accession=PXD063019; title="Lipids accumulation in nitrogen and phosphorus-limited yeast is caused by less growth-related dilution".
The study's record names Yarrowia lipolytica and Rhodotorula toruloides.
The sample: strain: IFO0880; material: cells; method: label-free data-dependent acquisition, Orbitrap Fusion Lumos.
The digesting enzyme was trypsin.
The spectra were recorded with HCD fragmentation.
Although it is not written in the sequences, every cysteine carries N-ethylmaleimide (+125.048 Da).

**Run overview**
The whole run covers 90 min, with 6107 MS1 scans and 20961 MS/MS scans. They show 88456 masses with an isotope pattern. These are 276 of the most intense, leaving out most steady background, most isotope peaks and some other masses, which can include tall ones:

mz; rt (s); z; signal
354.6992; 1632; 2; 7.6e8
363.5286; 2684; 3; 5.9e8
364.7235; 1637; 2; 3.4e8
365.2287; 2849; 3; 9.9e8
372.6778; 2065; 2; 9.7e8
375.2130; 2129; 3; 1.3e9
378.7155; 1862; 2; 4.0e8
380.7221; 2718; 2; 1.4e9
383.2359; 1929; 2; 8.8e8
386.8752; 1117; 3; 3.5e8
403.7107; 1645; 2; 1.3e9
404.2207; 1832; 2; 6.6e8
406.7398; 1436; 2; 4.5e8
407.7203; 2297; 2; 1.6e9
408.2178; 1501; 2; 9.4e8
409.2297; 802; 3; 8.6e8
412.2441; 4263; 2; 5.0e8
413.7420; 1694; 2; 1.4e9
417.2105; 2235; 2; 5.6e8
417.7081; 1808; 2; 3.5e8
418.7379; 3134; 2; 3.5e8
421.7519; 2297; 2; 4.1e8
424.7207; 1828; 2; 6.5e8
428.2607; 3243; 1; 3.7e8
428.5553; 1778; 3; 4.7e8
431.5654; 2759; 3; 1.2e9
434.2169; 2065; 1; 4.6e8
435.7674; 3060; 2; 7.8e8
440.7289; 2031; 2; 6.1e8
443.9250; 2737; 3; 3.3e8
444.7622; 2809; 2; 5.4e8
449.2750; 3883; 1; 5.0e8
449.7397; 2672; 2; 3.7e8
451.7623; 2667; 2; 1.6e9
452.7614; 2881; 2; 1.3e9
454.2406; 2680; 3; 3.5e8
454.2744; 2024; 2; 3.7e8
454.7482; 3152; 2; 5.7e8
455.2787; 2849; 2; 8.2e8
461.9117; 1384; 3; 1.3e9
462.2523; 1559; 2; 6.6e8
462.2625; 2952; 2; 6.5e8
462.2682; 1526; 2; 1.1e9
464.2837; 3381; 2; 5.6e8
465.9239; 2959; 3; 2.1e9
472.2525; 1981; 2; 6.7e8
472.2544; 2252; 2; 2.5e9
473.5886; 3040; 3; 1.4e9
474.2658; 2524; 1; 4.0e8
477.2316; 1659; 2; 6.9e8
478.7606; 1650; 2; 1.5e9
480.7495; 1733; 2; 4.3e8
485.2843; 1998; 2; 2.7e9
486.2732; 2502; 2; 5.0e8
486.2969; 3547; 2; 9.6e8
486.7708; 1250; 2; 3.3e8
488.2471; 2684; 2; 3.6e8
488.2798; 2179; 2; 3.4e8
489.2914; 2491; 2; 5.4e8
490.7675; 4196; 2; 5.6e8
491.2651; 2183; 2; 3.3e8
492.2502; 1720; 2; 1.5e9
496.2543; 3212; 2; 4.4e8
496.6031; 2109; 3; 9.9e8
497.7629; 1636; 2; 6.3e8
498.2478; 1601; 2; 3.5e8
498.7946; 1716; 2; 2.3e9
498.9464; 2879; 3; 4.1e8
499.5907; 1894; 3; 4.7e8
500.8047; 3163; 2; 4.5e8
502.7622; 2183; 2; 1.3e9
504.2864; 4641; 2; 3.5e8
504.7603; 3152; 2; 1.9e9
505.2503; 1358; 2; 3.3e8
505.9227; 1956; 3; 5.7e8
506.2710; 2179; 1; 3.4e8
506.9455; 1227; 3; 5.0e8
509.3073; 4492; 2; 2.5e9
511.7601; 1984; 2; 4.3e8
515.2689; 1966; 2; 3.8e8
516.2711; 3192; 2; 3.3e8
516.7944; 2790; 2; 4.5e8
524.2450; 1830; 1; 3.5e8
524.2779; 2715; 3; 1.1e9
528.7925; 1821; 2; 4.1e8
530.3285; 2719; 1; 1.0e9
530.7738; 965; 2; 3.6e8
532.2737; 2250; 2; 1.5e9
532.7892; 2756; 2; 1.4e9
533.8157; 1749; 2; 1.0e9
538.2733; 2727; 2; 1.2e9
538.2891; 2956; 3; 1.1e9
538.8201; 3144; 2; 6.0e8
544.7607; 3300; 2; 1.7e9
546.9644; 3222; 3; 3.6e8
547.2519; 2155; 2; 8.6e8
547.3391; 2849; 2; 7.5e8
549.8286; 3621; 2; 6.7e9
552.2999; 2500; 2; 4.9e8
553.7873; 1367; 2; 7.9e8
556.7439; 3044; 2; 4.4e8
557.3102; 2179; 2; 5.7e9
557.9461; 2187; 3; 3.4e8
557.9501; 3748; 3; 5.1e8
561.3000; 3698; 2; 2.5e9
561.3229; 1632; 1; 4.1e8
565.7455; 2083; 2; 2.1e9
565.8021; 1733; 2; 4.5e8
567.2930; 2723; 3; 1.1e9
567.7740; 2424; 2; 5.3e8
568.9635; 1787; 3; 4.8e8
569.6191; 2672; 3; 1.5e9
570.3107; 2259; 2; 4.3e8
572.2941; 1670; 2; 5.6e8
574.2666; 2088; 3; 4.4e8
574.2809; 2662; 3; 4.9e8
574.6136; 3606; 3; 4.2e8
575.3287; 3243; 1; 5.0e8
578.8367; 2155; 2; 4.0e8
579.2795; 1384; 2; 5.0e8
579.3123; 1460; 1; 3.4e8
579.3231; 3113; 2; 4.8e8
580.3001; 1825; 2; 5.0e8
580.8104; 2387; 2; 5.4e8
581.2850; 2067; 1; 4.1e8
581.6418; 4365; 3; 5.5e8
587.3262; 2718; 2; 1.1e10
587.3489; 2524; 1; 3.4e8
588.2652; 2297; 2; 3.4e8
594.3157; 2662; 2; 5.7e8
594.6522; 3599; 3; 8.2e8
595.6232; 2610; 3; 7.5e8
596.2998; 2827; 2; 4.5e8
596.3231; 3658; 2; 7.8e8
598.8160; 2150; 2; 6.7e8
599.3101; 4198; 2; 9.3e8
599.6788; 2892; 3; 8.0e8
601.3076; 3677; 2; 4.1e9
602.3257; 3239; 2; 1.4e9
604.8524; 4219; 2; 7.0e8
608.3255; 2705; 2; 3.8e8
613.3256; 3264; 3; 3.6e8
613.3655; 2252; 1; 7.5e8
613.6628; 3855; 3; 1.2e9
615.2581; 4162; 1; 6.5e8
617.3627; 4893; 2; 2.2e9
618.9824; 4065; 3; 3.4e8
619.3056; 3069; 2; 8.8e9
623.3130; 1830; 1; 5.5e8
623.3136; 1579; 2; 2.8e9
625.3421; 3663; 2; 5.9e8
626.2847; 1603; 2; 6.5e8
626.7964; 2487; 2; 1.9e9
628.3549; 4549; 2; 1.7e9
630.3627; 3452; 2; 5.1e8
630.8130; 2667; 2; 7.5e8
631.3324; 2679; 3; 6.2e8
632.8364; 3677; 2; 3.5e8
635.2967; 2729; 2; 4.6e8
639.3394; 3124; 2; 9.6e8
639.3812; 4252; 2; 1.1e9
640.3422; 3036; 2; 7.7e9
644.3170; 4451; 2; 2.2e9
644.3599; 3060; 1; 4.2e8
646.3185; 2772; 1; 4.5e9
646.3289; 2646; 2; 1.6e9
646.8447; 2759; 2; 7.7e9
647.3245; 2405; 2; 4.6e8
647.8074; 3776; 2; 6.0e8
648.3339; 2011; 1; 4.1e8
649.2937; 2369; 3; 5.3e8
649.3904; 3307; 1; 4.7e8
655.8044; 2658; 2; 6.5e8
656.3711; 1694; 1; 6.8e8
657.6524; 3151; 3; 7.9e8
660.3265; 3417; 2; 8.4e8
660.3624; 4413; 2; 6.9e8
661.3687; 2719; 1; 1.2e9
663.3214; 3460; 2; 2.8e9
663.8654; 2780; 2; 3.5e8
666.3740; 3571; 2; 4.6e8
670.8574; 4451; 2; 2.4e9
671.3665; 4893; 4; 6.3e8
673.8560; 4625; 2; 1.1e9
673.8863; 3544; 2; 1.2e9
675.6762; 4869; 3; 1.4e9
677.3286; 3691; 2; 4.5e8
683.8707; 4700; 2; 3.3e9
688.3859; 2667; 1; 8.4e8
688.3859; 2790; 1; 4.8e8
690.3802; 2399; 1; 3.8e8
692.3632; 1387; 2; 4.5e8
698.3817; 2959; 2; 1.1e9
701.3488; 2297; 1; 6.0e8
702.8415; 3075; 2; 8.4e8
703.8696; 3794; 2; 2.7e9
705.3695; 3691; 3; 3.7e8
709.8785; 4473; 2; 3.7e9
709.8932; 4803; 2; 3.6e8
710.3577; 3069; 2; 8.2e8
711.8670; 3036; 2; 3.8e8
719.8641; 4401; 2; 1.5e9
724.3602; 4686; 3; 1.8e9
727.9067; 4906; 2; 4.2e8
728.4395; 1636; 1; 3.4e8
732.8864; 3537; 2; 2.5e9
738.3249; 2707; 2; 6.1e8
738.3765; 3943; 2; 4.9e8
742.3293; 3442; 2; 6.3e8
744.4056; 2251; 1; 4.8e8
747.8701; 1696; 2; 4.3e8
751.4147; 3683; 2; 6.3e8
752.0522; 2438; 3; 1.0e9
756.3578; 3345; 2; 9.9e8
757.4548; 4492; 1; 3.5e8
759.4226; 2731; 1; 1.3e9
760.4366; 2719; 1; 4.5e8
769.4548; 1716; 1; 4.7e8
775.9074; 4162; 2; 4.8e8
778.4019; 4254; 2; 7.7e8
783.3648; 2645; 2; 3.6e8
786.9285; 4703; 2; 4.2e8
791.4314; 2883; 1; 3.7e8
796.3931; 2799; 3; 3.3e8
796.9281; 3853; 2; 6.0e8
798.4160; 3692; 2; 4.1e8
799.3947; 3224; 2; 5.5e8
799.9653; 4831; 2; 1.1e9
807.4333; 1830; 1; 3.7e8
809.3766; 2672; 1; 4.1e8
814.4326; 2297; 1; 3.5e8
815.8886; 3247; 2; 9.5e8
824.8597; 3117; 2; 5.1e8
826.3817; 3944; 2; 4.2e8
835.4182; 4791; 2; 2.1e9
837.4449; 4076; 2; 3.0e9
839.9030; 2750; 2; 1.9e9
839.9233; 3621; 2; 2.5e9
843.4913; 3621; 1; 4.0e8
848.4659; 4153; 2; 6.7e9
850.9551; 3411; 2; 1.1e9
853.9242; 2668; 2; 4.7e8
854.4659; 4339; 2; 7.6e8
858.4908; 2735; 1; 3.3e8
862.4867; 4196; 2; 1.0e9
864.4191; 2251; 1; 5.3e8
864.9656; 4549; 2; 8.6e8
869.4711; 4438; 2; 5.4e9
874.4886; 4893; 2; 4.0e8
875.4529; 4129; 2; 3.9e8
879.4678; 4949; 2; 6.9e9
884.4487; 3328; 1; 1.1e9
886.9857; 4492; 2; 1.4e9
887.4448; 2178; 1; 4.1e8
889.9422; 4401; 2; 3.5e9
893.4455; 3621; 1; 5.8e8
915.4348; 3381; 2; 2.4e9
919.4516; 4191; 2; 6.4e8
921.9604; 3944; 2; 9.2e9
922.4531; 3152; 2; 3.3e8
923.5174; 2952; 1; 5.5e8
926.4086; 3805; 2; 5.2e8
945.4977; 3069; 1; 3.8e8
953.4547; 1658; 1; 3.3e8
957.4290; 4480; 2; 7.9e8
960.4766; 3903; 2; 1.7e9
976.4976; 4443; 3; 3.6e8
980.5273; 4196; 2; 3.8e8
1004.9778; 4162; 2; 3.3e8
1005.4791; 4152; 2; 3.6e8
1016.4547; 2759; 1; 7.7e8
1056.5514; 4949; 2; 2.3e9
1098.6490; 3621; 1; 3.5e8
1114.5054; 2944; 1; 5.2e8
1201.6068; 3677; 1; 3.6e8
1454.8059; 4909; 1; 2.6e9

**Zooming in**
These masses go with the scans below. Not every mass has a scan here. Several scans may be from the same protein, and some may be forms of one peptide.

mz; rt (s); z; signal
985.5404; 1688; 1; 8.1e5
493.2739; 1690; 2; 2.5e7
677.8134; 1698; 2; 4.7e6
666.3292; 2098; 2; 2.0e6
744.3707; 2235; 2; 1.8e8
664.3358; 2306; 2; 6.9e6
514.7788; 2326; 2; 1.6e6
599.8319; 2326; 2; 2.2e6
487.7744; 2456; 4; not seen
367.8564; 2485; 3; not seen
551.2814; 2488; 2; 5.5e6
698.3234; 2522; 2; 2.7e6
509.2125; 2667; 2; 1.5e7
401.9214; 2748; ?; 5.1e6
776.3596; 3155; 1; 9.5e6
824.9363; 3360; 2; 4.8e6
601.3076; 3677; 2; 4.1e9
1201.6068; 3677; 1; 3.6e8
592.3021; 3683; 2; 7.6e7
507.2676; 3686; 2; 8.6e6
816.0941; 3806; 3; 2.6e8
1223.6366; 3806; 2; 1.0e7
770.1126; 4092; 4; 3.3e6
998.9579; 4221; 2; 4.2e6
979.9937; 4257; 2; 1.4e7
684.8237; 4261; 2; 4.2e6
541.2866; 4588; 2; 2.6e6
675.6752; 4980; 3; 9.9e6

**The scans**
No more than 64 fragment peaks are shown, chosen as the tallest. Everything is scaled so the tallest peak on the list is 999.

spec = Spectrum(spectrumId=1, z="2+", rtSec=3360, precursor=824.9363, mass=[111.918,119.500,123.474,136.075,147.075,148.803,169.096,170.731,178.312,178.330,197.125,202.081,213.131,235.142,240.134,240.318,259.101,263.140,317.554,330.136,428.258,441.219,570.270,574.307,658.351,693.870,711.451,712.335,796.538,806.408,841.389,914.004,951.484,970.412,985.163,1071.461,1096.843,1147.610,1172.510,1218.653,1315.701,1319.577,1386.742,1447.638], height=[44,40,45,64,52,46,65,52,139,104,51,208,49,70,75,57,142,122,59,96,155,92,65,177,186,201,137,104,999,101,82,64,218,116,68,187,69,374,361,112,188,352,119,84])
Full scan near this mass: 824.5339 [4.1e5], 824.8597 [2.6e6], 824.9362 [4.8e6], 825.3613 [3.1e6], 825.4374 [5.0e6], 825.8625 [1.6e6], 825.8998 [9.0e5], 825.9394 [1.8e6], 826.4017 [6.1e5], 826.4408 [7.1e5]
Matches:
* YVAPAPVSSSYVPVGR 0.90
From: Actin binding protein (AAT19DRAFT_12129, A0A2T0AFC2)
Ions assigned:
1147.610  y11
951.484  y9
693.870  y14^2
1315.701  y13
658.351  y13^2
574.307  y11^2
428.258  y4
263.140  b2
1386.742  y14
1218.653  y12
240.134  int. APA
235.142  a2
136.075  imm(Y)

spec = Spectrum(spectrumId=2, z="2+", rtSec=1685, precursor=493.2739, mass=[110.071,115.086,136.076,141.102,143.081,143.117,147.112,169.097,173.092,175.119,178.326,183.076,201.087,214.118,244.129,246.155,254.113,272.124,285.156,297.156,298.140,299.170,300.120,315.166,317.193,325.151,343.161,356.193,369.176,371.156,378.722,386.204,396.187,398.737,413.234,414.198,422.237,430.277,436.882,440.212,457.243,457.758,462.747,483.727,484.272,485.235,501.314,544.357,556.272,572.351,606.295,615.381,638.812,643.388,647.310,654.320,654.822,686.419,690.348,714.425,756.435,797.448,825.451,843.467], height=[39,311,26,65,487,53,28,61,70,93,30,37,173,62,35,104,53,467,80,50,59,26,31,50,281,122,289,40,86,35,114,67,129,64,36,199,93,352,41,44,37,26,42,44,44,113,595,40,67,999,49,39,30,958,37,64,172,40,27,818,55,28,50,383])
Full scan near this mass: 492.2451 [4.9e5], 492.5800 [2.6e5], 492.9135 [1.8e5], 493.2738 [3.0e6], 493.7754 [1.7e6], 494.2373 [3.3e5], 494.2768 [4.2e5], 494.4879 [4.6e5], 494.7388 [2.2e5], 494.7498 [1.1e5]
Matches:
* AAEAAAAIAAR 0.99
From: RHTO0S01e00100g1_1 (RHTO0S_01e00100g, A0A061AJL5)
Ions assigned:
572.351  y6
643.388  y7
714.425  y8
501.314  y5
143.081  b2
272.124  b3
843.467  y9
430.277  y4
115.086  a2
343.161  b4
317.193  y3
414.198  b5
201.087  int. AE
396.187  b5-H2O
325.151  b4-H2O
485.235  b6
246.155  y2
422.237  y9^2
175.119  y1
285.156  int. AAAA
173.092  int. AE-CO
386.204  a5
556.272  b7
214.118  int. AAA
254.113  b3-H2O
825.451  y9-H2O
315.166  a4
484.272  precursor-H2O^2
183.076  int. AE-H2O
457.243  a6
413.234  y9-H2O^2
244.129  a3
457.758  y10^2

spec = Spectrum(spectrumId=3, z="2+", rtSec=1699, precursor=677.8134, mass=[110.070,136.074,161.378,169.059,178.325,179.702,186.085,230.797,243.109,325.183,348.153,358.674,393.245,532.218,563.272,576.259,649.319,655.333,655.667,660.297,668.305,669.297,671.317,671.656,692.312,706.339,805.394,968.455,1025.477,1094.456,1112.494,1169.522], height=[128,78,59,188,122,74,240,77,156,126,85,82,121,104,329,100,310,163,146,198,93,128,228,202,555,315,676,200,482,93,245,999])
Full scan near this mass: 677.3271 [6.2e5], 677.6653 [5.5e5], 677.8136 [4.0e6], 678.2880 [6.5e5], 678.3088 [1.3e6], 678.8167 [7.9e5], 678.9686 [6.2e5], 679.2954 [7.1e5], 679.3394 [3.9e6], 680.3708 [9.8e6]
Matches:
* GQGSGYIETETGR 0.99
From: RHTO0S01e00100g1_1 (RHTO0S_01e00100g, A0A061AJL5)
Ions assigned:
1169.522  y11
805.394  y7
692.312  y6
1025.477  y9
563.272  y5
186.085  b2
968.455  y8
169.059  b2-NH3
243.109  b3
669.297  precursor-NH3^2
576.259  y11-H2O^2
136.074  imm(Y)

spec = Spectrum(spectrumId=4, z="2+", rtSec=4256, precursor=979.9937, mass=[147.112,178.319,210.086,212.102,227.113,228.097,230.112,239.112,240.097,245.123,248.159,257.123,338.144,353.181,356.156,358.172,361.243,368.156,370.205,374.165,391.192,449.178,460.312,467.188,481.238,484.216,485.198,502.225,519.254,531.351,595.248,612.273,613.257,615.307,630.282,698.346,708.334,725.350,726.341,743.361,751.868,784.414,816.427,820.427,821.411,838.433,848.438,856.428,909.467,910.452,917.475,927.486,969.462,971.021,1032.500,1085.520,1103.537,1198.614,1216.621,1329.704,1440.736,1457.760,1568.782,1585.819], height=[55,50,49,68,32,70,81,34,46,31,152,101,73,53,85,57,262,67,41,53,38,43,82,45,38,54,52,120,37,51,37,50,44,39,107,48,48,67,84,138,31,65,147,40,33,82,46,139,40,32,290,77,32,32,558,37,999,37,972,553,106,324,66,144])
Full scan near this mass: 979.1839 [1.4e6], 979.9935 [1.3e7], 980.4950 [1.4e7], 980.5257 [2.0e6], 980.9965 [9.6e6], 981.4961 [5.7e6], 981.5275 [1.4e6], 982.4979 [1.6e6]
Matches:
* GSTQQQLLADTGCAVLTK 0.99
From: RHTO0S01e00100g1_1 (RHTO0S_01e00100g, A0A061AJL5)
Ions assigned:
1103.537  y10
1216.621  y11
1032.500  y9
1329.704  y12
1457.760  y13
917.475  y8
361.243  y3
248.159  y2
816.427  y7
1585.819  y14
743.361  b7
502.225  b5
630.282  b6
1440.736  y13-NH3
257.123  int. QQ
356.156  b4-H2O
726.341  b7-NH3
460.312  y4
838.433  b8-H2O
230.112  int. TQ
927.486  b9
228.097  b3-H2O
212.102  int. TQ-H2O
725.350  b7-H2O
1568.782  y14-NH3
784.414  y14-H2O^2
358.172  int. TQQ
147.112  y1
484.216  b5-H2O
374.165  b4
485.198  b5-NH3
531.351  y5
612.273  b6-H2O
848.438  y15-H2O^2
613.257  b6-NH3
370.205  int. QQL
1085.520  y10-H2O
1198.614  y11-H2O
910.452  b9-NH3

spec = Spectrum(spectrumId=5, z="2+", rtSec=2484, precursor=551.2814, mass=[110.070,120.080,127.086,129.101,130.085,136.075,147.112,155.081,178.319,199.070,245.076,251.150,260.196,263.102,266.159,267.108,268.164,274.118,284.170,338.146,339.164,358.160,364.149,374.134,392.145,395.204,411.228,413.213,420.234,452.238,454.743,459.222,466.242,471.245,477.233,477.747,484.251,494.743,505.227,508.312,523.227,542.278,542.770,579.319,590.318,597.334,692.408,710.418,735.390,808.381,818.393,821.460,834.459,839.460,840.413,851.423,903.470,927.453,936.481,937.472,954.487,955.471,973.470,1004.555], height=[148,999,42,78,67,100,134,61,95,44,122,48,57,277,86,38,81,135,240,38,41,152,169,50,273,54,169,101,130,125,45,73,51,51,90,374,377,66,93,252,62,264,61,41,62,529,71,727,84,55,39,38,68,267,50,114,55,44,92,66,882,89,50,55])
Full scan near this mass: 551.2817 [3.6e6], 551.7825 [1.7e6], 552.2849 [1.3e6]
Matches:
* FDELLAEHK 0.99
From: homocitrate synthase (AAT19DRAFT_14856, A0A2T0A909)
Ions assigned:
120.080  imm(F)
954.487  y8
710.418  y6
597.334  y5
484.251  y4
477.747  y8^2
263.102  b2
392.145  b3
839.460  y7
542.278  precursor-H2O^2
284.170  y2
364.149  a3
411.228  y7-H2O^2
358.160  int. DEL
110.070  imm(H)
147.112  y1
420.234  y7^2
245.076  int. DE
413.213  y3
505.227  b4
936.481  y8-H2O
477.233  a4
266.159  y2-H2O
129.101  y1-H2O
692.408  y6-H2O
130.085  y1-NH3
542.770  precursor-NH3^2
395.204  y3-H2O
466.242  y4-H2O
471.245  int. DELL
374.134  b3-H2O
579.319  y5-H2O
818.393  b7
267.108  int. EH
338.146  int. AEH

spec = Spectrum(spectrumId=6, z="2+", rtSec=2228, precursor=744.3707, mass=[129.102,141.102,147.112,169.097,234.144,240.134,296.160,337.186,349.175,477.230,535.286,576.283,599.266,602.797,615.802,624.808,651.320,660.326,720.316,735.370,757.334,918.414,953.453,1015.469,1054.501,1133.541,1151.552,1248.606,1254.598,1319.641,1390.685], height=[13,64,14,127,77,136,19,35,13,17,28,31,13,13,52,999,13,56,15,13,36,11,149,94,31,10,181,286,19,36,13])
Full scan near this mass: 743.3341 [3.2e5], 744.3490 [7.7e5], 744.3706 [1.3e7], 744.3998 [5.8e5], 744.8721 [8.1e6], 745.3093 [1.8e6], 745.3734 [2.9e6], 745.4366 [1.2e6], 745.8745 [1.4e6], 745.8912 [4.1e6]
Matches:
* PAAPPTPVGTSYDSK 0.99
From: Actin binding protein (AAT19DRAFT_12129, A0A2T0AFC2)
Ions assigned:
624.808  y12^2
1248.606  y12
1151.552  y11
953.453  y9
240.134  b3
169.097  b2
234.144  y2
141.102  a2
660.326  y13^2
615.802  y12-H2O^2
757.334  y7
1319.641  y13
337.186  b4
1054.501  y10
576.283  y11^2
535.286  b6
1254.598  b13
296.160  int. PPT
477.230  y9^2
147.112  y1
651.320  y13-H2O^2
599.266  y5
1390.685  y14
349.175  y3
735.370  precursor-H2O^2
129.102  y1-H2O
1133.541  y11-H2O

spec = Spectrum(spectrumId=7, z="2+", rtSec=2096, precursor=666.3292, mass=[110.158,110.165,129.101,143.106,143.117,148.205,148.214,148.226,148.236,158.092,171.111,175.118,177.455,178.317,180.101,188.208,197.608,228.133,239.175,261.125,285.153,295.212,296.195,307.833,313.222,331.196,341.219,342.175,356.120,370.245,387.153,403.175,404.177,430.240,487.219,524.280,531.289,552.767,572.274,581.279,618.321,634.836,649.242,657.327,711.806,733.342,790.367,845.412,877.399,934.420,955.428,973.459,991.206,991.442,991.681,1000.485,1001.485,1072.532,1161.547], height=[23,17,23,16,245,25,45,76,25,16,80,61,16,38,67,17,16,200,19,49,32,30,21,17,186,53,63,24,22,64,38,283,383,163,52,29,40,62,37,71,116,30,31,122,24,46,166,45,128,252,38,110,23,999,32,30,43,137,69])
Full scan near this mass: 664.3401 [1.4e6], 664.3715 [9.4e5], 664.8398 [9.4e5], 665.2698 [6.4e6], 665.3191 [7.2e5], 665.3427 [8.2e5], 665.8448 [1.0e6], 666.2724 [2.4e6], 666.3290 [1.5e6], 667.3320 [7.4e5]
Matches:
* GLGIGGSGDSTPASR 0.99
From: BY PROTMAP: gi|647401296|emb|CDR47433.1| RHTO0S14e03642g1_1 [Rhodosporidium toruloides] (FGENESH: predicted gene_2.649, A0A0K3C7E0)
Ions assigned:
991.442  y11
934.420  y10
143.117  a2
228.133  b3
313.222  a4
790.367  y8
430.240  y4
877.399  y9
657.327  precursor-H2O^2
618.321  y6
171.111  b2
581.279  y13^2
1161.547  y13
341.219  b4
552.767  y12^2
175.118  y1
487.219  y11-H2O^2
733.342  y7
531.289  y5
572.274  y13-H2O^2
285.153  int. GIGG
524.280  b7-H2O
158.092  y1-NH3

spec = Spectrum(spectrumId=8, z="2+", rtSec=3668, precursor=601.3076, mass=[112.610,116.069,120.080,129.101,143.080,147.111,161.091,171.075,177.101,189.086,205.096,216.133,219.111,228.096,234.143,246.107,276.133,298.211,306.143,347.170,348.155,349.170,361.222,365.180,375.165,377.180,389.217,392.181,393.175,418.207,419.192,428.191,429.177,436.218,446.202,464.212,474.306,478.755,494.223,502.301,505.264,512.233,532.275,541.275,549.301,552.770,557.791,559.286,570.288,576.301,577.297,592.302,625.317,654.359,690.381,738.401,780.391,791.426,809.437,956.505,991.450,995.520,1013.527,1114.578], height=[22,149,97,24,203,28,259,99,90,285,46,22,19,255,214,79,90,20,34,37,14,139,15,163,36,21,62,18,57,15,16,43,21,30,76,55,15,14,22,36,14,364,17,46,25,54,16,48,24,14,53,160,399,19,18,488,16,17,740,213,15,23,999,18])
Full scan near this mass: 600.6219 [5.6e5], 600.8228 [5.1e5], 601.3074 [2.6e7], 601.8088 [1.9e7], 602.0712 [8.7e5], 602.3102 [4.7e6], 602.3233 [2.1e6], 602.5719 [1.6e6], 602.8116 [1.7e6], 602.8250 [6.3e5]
Matches:
* STGFALIYDSK 0.99
From: RHTO0S01e07228g1_1 (AAT19DRAFT_9351, A0A061AKE7)
Ions assigned:
1013.527  y9
809.437  y7
738.401  y6
625.317  y5
512.233  y4
189.086  b2
161.091  a2
228.096  b3-H2O
234.143  y2
956.505  y8
365.180  a4
592.302  precursor-H2O^2
349.170  y3
171.075  b2-H2O
120.080  imm(F)
177.101  int. GF-CO
276.133  int. GFA
246.107  b3
446.202  b5-H2O
389.217  int. GFAL
393.175  b4
464.212  b5
577.297  b6
559.286  b6-H2O
205.096  int. GF
375.165  b4-H2O
306.143  int. TGF
436.218  a5
147.111  y1
549.301  a6
129.101  y1-H2O
995.520  y9-H2O
216.133  y2-H2O
494.223  y4-H2O
377.180  int. TGFA
298.211  int. ALI
219.111  int. FA
690.381  b7
392.181  int. IYD
1114.578  y10
791.426  y7-H2O
557.791  y10^2
505.264  int. LIYD
478.755  y8^2

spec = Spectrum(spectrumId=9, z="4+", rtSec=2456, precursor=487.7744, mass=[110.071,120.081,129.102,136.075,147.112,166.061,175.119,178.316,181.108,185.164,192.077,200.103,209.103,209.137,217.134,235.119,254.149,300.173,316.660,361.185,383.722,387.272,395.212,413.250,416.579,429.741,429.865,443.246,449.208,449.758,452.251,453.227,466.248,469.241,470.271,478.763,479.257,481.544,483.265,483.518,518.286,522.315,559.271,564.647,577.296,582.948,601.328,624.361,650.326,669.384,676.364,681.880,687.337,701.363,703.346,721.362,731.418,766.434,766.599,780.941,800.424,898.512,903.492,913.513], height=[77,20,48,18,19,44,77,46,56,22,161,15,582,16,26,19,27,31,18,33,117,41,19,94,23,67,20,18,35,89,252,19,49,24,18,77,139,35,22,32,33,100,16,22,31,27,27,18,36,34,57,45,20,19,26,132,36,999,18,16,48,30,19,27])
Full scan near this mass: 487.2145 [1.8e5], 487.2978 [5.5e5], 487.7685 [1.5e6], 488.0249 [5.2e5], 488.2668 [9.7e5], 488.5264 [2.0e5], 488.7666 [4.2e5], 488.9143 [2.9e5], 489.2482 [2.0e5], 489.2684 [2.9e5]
Matches:
* KQMVVDVLHPTRPNVSK 0.90
From: RHTO0S01e07228g1_1 (AAT19DRAFT_9351, A0A061AKE7)
Ions assigned:
449.758  y8^2
110.071  imm(H)
129.102  y1-H2O
800.424  b7
681.880  y12^2
731.418  y13^2
518.286  y9^2
483.518  precursor-NH3^4
300.173  y8^3
898.512  y8
601.328  b16^3
913.513  b8
416.579  y11^3
564.647  y15^3
483.265  precursor-H2O^4
120.081  b2-H2O^2
701.363  b6
147.112  y1
624.361  y11^2
780.941  y14^2

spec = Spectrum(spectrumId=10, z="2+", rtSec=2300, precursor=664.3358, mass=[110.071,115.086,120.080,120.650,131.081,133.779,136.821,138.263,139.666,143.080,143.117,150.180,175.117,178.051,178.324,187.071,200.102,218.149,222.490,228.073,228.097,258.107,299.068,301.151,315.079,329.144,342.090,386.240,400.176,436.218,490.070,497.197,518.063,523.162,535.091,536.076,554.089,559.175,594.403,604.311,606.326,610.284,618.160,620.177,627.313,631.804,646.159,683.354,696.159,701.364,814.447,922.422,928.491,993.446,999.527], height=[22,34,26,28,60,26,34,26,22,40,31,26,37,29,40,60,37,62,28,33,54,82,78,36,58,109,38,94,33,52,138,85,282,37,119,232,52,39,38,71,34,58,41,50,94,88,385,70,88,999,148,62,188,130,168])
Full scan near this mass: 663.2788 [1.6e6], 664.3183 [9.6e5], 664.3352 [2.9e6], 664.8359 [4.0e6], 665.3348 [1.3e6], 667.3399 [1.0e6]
Matches:
* AAGEANLPPASMAK 0.99
From: Actin binding protein (AAT19DRAFT_12129, A0A2T0AFC2)
Ions assigned:
701.364  y7
928.491  y9
999.527  y10
814.447  y8
329.144  b4
627.313  b7
497.197  b6-NH3
258.107  int. AGE
604.311  y6
683.354  y7-H2O
218.149  y2
187.071  int. GE
610.284  b7-NH3
436.218  y4
143.080  b2
200.102  b3
301.151  a4
115.086  a2
400.176  b5

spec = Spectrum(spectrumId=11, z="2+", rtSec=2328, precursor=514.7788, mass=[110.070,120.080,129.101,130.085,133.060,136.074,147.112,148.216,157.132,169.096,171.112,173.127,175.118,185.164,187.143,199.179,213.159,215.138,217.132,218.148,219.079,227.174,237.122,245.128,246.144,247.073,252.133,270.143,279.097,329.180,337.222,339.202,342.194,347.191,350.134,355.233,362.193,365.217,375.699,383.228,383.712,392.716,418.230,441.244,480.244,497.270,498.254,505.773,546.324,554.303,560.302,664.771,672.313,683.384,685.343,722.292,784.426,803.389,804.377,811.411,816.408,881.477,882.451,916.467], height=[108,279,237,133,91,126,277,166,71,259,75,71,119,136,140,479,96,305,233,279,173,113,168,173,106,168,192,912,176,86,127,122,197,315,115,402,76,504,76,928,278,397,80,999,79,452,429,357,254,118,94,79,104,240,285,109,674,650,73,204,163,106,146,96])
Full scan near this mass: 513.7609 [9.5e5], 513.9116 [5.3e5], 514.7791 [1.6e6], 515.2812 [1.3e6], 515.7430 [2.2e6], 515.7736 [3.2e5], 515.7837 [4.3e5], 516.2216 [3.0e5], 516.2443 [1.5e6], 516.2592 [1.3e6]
Matches:
* FPTHSAAVAK 0.99
From: Actin binding protein (AAT19DRAFT_12129, A0A2T0AFC2)
Ions assigned:
441.244  y9^2
784.426  y8
392.716  y8^2
505.773  precursor-H2O^2
120.080  imm(F)
218.148  y2
383.712  y8-H2O^2
147.112  y1
546.324  y6
683.384  y7
129.101  y1-H2O
217.132  a2
811.411  b8
342.194  y7^2
245.128  b2
882.451  b9
130.085  y1-NH3
110.070  imm(H)
881.477  y9
329.180  int. SAAV

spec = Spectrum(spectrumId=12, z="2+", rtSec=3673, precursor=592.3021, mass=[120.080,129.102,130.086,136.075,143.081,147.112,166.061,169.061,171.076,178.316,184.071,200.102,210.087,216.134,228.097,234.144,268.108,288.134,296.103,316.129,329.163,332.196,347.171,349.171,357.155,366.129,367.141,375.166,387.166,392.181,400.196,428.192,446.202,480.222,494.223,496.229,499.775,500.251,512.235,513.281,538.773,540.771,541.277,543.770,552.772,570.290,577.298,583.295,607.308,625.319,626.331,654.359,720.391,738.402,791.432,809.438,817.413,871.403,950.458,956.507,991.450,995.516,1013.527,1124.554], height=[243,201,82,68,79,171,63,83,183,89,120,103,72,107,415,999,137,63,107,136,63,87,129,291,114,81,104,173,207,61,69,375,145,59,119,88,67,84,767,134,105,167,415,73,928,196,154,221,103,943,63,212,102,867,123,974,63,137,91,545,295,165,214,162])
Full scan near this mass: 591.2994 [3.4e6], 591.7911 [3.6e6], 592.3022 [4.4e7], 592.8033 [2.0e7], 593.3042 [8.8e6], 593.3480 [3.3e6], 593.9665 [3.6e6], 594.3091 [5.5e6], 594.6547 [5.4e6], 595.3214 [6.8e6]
Compared with scan 8, the neutral mass is about 18.01 Da lighter. The peaks in common include that scan's y2, y3, y4, y5, y6, y7, y8 and y9. Moved by the same mass: that scan's b2 to 171.076, b3 to 228.097, b4 to 375.166, b5 to 446.202.
Matches:
* ST(-h2o)GFALIYDSK 0.55
* S(-h2o)TGFALIYDSK 0.35
The peaks do not settle the modification site.
From: RHTO0S01e07228g1_1 (AAT19DRAFT_9351, A0A061AKE7)
Ions assigned (first sequence):
234.144  y2
809.438  y7
625.319  y5
738.402  y6
512.235  y4
956.507  y8
228.097  b3
541.277  b6-H2O
428.192  b5-H2O
349.171  y3
120.080  imm(F)
583.295  precursor-H2O^2
1013.527  y9
654.359  b7-H2O
129.102  y1-H2O
171.076  b2
375.166  b4
147.112  y1
995.516  y9-H2O
446.202  b5
347.171  a4
791.432  y7-H2O
494.223  y4-H2O
357.155  b4-H2O
216.134  y2-H2O
200.102  a3
607.308  y5-H2O
720.391  y6-H2O
950.458  b9
332.196  int. FAL
130.086  y1-NH3
366.129  int. YDS
143.081  a2
210.087  b3-H2O
136.075  imm(Y)
288.134  int. T(-h2o)GF
392.181  int. IYD

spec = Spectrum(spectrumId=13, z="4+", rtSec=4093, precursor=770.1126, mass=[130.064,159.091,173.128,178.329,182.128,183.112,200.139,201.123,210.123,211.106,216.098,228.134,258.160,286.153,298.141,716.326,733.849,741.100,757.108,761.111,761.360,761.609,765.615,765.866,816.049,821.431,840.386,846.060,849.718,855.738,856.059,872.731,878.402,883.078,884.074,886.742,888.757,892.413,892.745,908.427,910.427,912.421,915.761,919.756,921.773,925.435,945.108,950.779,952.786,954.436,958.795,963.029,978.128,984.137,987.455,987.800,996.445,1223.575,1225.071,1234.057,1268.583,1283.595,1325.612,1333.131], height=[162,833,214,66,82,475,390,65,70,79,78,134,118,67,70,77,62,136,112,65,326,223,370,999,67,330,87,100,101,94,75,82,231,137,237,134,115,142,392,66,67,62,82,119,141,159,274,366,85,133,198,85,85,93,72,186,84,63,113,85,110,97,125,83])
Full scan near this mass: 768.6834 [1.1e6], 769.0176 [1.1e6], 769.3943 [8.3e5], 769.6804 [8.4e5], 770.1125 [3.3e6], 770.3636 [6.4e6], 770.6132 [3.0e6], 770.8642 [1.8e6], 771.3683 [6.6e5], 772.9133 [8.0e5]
Matches: no reliable match

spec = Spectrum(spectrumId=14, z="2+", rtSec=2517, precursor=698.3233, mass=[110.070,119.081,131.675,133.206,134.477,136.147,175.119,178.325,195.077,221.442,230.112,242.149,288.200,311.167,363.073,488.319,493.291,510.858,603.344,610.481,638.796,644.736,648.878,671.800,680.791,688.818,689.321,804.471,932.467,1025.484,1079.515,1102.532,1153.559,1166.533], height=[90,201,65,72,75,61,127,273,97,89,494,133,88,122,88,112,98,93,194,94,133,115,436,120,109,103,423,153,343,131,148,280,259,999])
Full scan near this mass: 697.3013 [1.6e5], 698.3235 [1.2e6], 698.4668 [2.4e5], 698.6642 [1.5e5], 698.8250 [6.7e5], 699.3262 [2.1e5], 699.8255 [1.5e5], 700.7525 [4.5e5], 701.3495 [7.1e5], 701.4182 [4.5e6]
Matches:
* TQSM(ox)DDVDTVLR 0.99
From: homocitrate synthase (AAT19DRAFT_14856, A0A2T0A909)
Ions assigned:
1166.533  y10
230.112  b2
689.321  precursor-H2O^2
932.467  y8
1102.532  y10-CH4SO
603.344  y5
1079.515  y9
638.796  y11-H2O^2
175.119  y1
488.319  y4
288.200  y2

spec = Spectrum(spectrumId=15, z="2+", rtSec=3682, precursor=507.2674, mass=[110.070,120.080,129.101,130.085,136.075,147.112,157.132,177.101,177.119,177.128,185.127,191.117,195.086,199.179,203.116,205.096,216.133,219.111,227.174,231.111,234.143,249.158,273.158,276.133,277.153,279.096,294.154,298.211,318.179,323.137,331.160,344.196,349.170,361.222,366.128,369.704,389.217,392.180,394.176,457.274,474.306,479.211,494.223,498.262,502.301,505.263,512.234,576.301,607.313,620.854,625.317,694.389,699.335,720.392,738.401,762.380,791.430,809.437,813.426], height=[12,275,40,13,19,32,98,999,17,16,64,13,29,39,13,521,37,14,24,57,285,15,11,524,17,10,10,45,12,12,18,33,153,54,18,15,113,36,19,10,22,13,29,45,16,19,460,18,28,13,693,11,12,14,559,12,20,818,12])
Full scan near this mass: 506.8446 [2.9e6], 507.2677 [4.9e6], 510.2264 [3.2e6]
Relative to scan 8, this peptide measures about 188.08 Da lighter. The peaks in common include scan 8's y1, y2, y3, y4, y5, y6 and y7. Shifted by that mass: that scan's b4 to 205.096 (b2 here), b5 to 276.133 (b3 here), b6 to 389.217 (b4 here), b7 to 502.301 (b5 here).
Matches:
* GFALIYDSK 0.99
From: RHTO0S01e07228g1_1 (AAT19DRAFT_9351, A0A061AKE7)
Ions assigned:
177.101  a2
809.437  y7
625.317  y5
738.401  y6
276.133  b3
205.096  b2
512.234  y4
234.143  y2
120.080  imm(F)
349.170  y3
389.217  b4
157.132  int. AL-CO
185.127  int. AL
361.222  a4
298.211  int. ALI
498.262  precursor-H2O^2
129.101  y1-H2O
199.179  int. LI-CO
216.133  y2-H2O
392.180  int. IYD
147.112  y1
494.223  y4-H2O
227.174  int. LI
474.306  a5
791.430  y7-H2O
505.263  int. LIYD
136.075  imm(Y)
366.128  int. YDS
331.160  y3-H2O
277.153  int. IY
502.301  b5
369.704  y6^2
249.158  int. IY-CO
219.111  int. FA
720.392  y6-H2O
191.117  int. FA-CO
130.085  y1-NH3
479.211  int. IYDS
762.380  b7-H2O
279.096  int. YD

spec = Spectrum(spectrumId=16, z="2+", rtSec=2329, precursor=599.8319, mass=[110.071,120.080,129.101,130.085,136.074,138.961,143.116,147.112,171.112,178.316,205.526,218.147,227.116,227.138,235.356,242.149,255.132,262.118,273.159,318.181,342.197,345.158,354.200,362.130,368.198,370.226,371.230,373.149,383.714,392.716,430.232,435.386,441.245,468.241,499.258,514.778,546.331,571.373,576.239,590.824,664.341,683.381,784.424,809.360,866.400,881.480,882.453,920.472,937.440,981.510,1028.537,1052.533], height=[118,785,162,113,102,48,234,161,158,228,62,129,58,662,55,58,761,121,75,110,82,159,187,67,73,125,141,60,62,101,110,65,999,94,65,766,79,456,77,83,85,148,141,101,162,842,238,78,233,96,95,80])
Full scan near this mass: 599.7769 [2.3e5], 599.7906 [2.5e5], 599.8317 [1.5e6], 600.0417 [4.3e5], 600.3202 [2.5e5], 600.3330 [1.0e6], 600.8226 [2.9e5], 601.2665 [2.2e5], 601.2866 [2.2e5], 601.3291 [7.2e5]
Against scan 11, the neutral mass is about 170.11 Da heavier. The two peak together, so the shorter may have broken off the longer in the ion source. Shared peaks include that scan's y2, y6, y7, y7^2, y8, y8^2, y9 and y9^2. Moved by the same mass: that scan's b8 to 981.510 (b10 here), b9 to 1052.533 (b11 here).
Matches:
* GLFPTHSAAVAK 0.99
From: Actin binding protein (AAT19DRAFT_12129, A0A2T0AFC2)
Ions assigned:
441.245  y9^2
881.480  y9
120.080  imm(F)
514.778  y10^2
882.453  b9
143.116  a2
129.101  y1-H2O
147.112  y1
171.112  b2
683.381  y7
371.230  y4-NH3
784.424  y8
218.147  y2
110.071  imm(H)
130.085  y1-NH3
318.181  b3
392.716  y8^2
981.510  b10
1028.537  y10
590.824  precursor-H2O^2
342.197  y7^2
1052.533  b11
546.331  y6
383.714  y8-H2O^2
242.149  int. AAV

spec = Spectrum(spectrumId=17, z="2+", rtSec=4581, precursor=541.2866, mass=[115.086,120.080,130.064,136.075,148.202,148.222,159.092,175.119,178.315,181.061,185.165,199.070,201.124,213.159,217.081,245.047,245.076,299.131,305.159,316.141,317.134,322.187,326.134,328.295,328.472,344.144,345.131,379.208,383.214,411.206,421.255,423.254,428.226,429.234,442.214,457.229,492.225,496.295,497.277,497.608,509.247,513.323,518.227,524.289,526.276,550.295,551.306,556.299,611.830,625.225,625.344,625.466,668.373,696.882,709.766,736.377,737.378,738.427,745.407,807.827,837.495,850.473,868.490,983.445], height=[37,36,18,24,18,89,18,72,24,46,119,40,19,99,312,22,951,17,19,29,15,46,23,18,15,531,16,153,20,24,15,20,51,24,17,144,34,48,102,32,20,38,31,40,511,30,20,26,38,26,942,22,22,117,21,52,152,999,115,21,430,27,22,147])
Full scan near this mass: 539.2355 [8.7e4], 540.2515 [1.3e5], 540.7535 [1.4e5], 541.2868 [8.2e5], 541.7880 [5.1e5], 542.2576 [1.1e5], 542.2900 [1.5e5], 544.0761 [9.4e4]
Matches:
* DQ(deam)VIVFGFR 0.99
From: RHTO0S01e07228g1_1 (AAT19DRAFT_9351, A0A061AKE7)
Ions assigned:
738.427  y6
245.076  b2
625.344  y5
344.144  b3
526.276  y4
837.495  y7
217.081  a2
379.208  y3
457.229  b4
185.165  int. VI-CO
213.159  int. VI
175.119  y1
322.187  y2
120.080  imm(F)
556.299  b5
429.234  a4
326.134  b3-H2O
509.247  y4-NH3
305.159  y2-NH3

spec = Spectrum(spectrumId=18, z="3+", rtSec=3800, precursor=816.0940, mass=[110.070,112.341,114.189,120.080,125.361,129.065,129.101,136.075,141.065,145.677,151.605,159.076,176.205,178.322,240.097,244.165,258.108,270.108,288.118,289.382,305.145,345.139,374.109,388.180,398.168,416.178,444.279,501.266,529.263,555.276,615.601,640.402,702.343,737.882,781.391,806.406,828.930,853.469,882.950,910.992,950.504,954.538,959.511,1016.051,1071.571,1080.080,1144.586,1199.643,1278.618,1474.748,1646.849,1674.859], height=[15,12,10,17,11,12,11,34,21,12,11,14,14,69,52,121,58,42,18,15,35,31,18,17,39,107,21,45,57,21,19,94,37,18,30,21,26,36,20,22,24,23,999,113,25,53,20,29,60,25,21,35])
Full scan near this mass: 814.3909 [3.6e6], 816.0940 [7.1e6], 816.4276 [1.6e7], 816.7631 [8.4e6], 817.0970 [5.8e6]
Matches:
* ASEQIPDRPGPVGSTWQPVSLPK 0.99
From: Actin binding protein (AAT19DRAFT_12129, A0A2T0AFC2)
Ions assigned:
959.511  y18^2
244.165  y2
1016.051  y19^2
416.178  b4
640.402  y6
258.108  int. EQ
529.263  b5
1080.080  y20^2
240.097  int. EQ-H2O
501.266  a5
270.108  b3-H2O
398.168  b4-H2O
853.469  y16^2
345.139  int. SEQ
1199.643  y11
1071.571  y20-NH3^2
950.504  y18-H2O^2
954.538  y8
910.992  y17^2
444.279  y4
141.065  b2-H2O
1144.586  y21^2
288.118  b3
388.180  a4
159.076  b2
129.101  y1-H2O

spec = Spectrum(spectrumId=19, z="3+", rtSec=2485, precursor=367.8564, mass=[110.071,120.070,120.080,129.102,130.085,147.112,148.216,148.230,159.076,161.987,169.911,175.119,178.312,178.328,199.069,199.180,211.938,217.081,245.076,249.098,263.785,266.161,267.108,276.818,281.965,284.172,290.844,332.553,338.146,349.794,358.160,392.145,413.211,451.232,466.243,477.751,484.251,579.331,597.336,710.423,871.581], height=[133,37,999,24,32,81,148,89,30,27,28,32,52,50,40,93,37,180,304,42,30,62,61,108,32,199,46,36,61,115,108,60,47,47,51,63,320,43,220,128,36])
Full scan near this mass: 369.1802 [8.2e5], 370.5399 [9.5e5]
The same neutral mass as scan 5, in a different charge state and at about the same time. Shared peaks include scan 5's b3, y1, y2, y3, y4, y5, y6 and y8^2.
Matches:
* FDELLAEHK 0.99
From: homocitrate synthase (AAT19DRAFT_14856, A0A2T0A909)
Ions assigned:
120.080  imm(F)
484.251  y4
245.076  int. DE
597.336  y5
284.172  y2
217.081  int. DE-CO
110.071  imm(H)
710.423  y6
358.160  int. DEL
147.112  y1
477.751  y8^2
266.161  y2-H2O
338.146  int. AEH
267.108  int. EH
392.145  b3
466.243  y4-H2O
413.211  y3
451.232  int. LAEH
579.331  y5-H2O
249.098  int. EH-H2O
130.085  y1-NH3
129.102  y1-H2O

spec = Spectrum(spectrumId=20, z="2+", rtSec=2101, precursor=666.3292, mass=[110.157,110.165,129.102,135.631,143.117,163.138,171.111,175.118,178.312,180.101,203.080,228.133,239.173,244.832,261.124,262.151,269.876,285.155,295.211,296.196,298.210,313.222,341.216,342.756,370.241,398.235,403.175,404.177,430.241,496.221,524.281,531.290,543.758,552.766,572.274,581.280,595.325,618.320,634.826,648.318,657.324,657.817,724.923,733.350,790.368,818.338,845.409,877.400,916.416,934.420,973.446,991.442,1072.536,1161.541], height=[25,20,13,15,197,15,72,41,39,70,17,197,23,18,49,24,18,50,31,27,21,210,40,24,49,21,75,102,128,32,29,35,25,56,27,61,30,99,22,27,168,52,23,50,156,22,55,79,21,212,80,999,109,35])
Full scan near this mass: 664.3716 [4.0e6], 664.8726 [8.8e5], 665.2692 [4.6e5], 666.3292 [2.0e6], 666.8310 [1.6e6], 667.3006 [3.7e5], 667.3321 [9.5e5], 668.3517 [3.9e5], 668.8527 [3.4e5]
The same precursor as scan 7 and at about the same time. Shared peaks include scan 7's y7, y8, y9, y10, y11, y12^2, y13 and y13^2.
Matches:
* GLGIGGSGDSTPASR 0.99
From: BY PROTMAP: gi|647401296|emb|CDR47433.1| RHTO0S14e03642g1_1 [Rhodosporidium toruloides] (FGENESH: predicted gene_2.649, A0A0K3C7E0)
Ions assigned:
991.442  y11
934.420  y10
313.222  a4
143.117  a2
228.133  b3
657.324  precursor-H2O^2
790.368  y8
430.241  y4
618.320  y6
973.446  y11-H2O
877.400  y9
171.111  b2
581.280  y13^2
552.766  y12^2
657.817  precursor-NH3^2
733.350  y7
285.155  int. GIGG
370.241  a5
175.118  y1
341.216  b4
1161.541  y13
531.290  y5
496.221  y11^2
524.281  b7-H2O
572.274  y13-H2O^2
543.758  y12-H2O^2
262.151  y2
916.416  y10-H2O
398.235  b5

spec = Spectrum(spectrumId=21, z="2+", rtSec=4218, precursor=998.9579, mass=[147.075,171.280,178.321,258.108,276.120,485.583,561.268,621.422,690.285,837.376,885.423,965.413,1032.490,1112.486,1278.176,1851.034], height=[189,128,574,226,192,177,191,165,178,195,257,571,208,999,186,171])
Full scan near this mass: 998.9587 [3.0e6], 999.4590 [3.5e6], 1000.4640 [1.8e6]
Matches:
* NVETGEVGVFPSNYVEEQ 0.60
From: Actin binding protein (AAT19DRAFT_12129, A0A2T0AFC2), if the peptide is right
Ions assigned:
1112.486  y9
965.413  y8
885.423  b9
258.108  y2-H2O
1032.490  b10
276.120  y2
147.075  y1

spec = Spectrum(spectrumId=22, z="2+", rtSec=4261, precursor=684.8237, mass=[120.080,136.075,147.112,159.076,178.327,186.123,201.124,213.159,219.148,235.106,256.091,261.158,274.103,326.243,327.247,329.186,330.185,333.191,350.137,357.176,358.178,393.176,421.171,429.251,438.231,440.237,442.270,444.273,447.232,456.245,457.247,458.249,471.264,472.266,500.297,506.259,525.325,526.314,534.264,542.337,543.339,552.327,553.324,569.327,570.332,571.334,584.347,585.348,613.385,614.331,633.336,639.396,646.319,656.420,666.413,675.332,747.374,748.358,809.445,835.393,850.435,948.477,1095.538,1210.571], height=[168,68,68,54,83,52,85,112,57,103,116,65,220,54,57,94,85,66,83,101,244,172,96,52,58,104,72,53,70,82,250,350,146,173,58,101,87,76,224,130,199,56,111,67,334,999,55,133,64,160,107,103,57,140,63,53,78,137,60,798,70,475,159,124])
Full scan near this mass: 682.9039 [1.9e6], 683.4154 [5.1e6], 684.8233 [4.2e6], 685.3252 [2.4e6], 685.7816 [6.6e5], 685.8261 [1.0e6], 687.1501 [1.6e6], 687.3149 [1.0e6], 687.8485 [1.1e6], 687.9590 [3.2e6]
Matches:
* ASDFLSN(deam)VSNWK 0.98
From: homocitrate synthase (AAT19DRAFT_14856, A0A2T0A909)
Ions assigned:
835.393  b8
948.477  y8
534.264  b5
274.103  b3
393.176  a4
120.080  imm(F)
1095.538  y9
748.358  y6
1210.571  y10
256.091  b3-H2O
633.336  y5
506.259  a5
421.171  b4
447.232  y3
147.112  y1
333.191  y2
159.076  b2

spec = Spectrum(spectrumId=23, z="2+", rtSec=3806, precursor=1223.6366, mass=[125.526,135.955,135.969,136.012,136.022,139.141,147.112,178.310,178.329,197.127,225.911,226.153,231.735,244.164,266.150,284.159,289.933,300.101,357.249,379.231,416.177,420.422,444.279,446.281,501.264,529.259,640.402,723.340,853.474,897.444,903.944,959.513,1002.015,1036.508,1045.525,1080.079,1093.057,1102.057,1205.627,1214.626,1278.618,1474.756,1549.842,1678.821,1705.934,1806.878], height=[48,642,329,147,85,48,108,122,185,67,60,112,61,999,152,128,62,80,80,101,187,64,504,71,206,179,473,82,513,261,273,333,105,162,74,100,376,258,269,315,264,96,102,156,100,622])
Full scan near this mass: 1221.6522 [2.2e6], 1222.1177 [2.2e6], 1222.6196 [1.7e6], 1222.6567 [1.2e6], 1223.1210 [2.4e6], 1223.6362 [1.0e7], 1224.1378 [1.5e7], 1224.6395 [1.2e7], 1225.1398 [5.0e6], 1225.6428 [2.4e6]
Same neutral mass as scan 18, at another charge and at about the same time. The peaks in common include scan 18's b4, b5, y2, y4, y6, y16^2, y18^2 and y20^2.
Matches:
* ASEQIPDRPGPVGSTWQPVSLPK 0.99
From: Actin binding protein (AAT19DRAFT_12129, A0A2T0AFC2)
Ions assigned:
244.164  y2
1806.878  b17
853.474  y16^2
444.279  y4
640.402  y6
1093.057  b21-H2O^2
959.513  y18^2
1214.626  precursor-H2O^2
903.944  b17^2
897.444  b8
1102.057  b21^2
501.264  a5
416.177  b4
529.259  b5
1036.508  b20-H2O^2
1678.821  b16
266.150  int. PVS-H2O
284.159  int. PVS
226.153  y2-H2O
147.112  y1
1002.015  b19^2
1549.842  y15
1080.079  y20^2
1705.934  y16
723.340  b7-H2O
357.249  y3
1045.525  b20^2
197.127  int. PV

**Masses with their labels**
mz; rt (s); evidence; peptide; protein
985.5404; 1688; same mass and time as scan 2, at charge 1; AAEAAAAIAAR; RHTO0S01e00100g1_1 (A0A061AJL5)
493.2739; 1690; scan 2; AAEAAAAIAAR; RHTO0S01e00100g1_1 (A0A061AJL5)
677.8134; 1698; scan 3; GQGSGYIETETGR; RHTO0S01e00100g1_1 (A0A061AJL5)
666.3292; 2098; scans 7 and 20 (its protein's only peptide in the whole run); GLGIGGSGDSTPASR; BY PROTMAP: gi|647401296|emb|CDR47433.1| RHTO0S14e03642g1_1 [Rhodosporidium toruloides] (A0A0K3C7E0) (rests on one peptide)
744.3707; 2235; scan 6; PAAPPTPVGTSYDSK; Actin binding protein (A0A2T0AFC2)
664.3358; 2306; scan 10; AAGEANLPPASMAK; Actin binding protein (A0A2T0AFC2)
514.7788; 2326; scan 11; FPTHSAAVAK; Actin binding protein (A0A2T0AFC2)
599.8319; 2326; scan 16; GLFPTHSAAVAK; Actin binding protein (A0A2T0AFC2)
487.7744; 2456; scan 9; KQMVVDVLHPTRPNVSK; RHTO0S01e07228g1_1 (A0A061AKE7)
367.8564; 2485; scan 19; FDELLAEHK; homocitrate synthase (A0A2T0A909)
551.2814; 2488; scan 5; FDELLAEHK; homocitrate synthase (A0A2T0A909)
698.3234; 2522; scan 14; TQSM(ox)DDVDTVLR; homocitrate synthase (A0A2T0A909)
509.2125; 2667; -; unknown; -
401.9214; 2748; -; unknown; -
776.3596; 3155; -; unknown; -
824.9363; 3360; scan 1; YVAPAPVSSSYVPVGR; Actin binding protein (A0A2T0AFC2)
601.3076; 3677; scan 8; STGFALIYDSK; RHTO0S01e07228g1_1 (A0A061AKE7)
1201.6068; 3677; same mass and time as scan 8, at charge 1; STGFALIYDSK; RHTO0S01e07228g1_1 (A0A061AKE7)
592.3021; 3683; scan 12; ST(-h2o)GFALIYDSK (site uncertain); RHTO0S01e07228g1_1 (A0A061AKE7)
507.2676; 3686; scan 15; GFALIYDSK; RHTO0S01e07228g1_1 (A0A061AKE7)
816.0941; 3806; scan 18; ASEQIPDRPGPVGSTWQPVSLPK; Actin binding protein (A0A2T0AFC2)
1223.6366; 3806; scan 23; ASEQIPDRPGPVGSTWQPVSLPK; Actin binding protein (A0A2T0AFC2)
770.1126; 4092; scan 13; unknown; -
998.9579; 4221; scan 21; NVETGEVGVFPSNYVEEQ (uncertain); Actin binding protein (A0A2T0AFC2), if the peptide is right
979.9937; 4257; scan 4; GSTQQQLLADTGCAVLTK; RHTO0S01e00100g1_1 (A0A061AJL5)
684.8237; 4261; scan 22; ASDFLSN(deam)VSNWK; homocitrate synthase (A0A2T0A909)
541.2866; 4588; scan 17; DQ(deam)VIVFGFR; RHTO0S01e07228g1_1 (A0A061AKE7)
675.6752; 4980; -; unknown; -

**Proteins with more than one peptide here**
- Scans 1, 6, 10, 11, 16, 18 and 23: 6 peptides of Actin binding protein (AAT19DRAFT_12129, A0A2T0AFC2). These scans cover residues 97-108, 152-167, 175-189, 258-280 and 333-346 of its 651 residues. Scan 21 may belong here too.
- Scans 2, 3 and 4: 3 peptides of RHTO0S01e00100g1_1 (RHTO0S_01e00100g, A0A061AJL5). These scans cover residues 48-58, 128-145 and 260-272 of its 482 residues.
- Scans 5, 14, 19 and 22: 3 peptides of homocitrate synthase (AAT19DRAFT_14856, A0A2T0A909). These scans cover residues 57-68, 421-432 and 451-459 of its 479 residues.
- Scans 8, 9, 12, 15 and 17: 4 peptides of RHTO0S01e07228g1_1 (AAT19DRAFT_9351, A0A061AKE7). These scans cover residues 23-39, 55-63 and 71-81 of its 134 residues.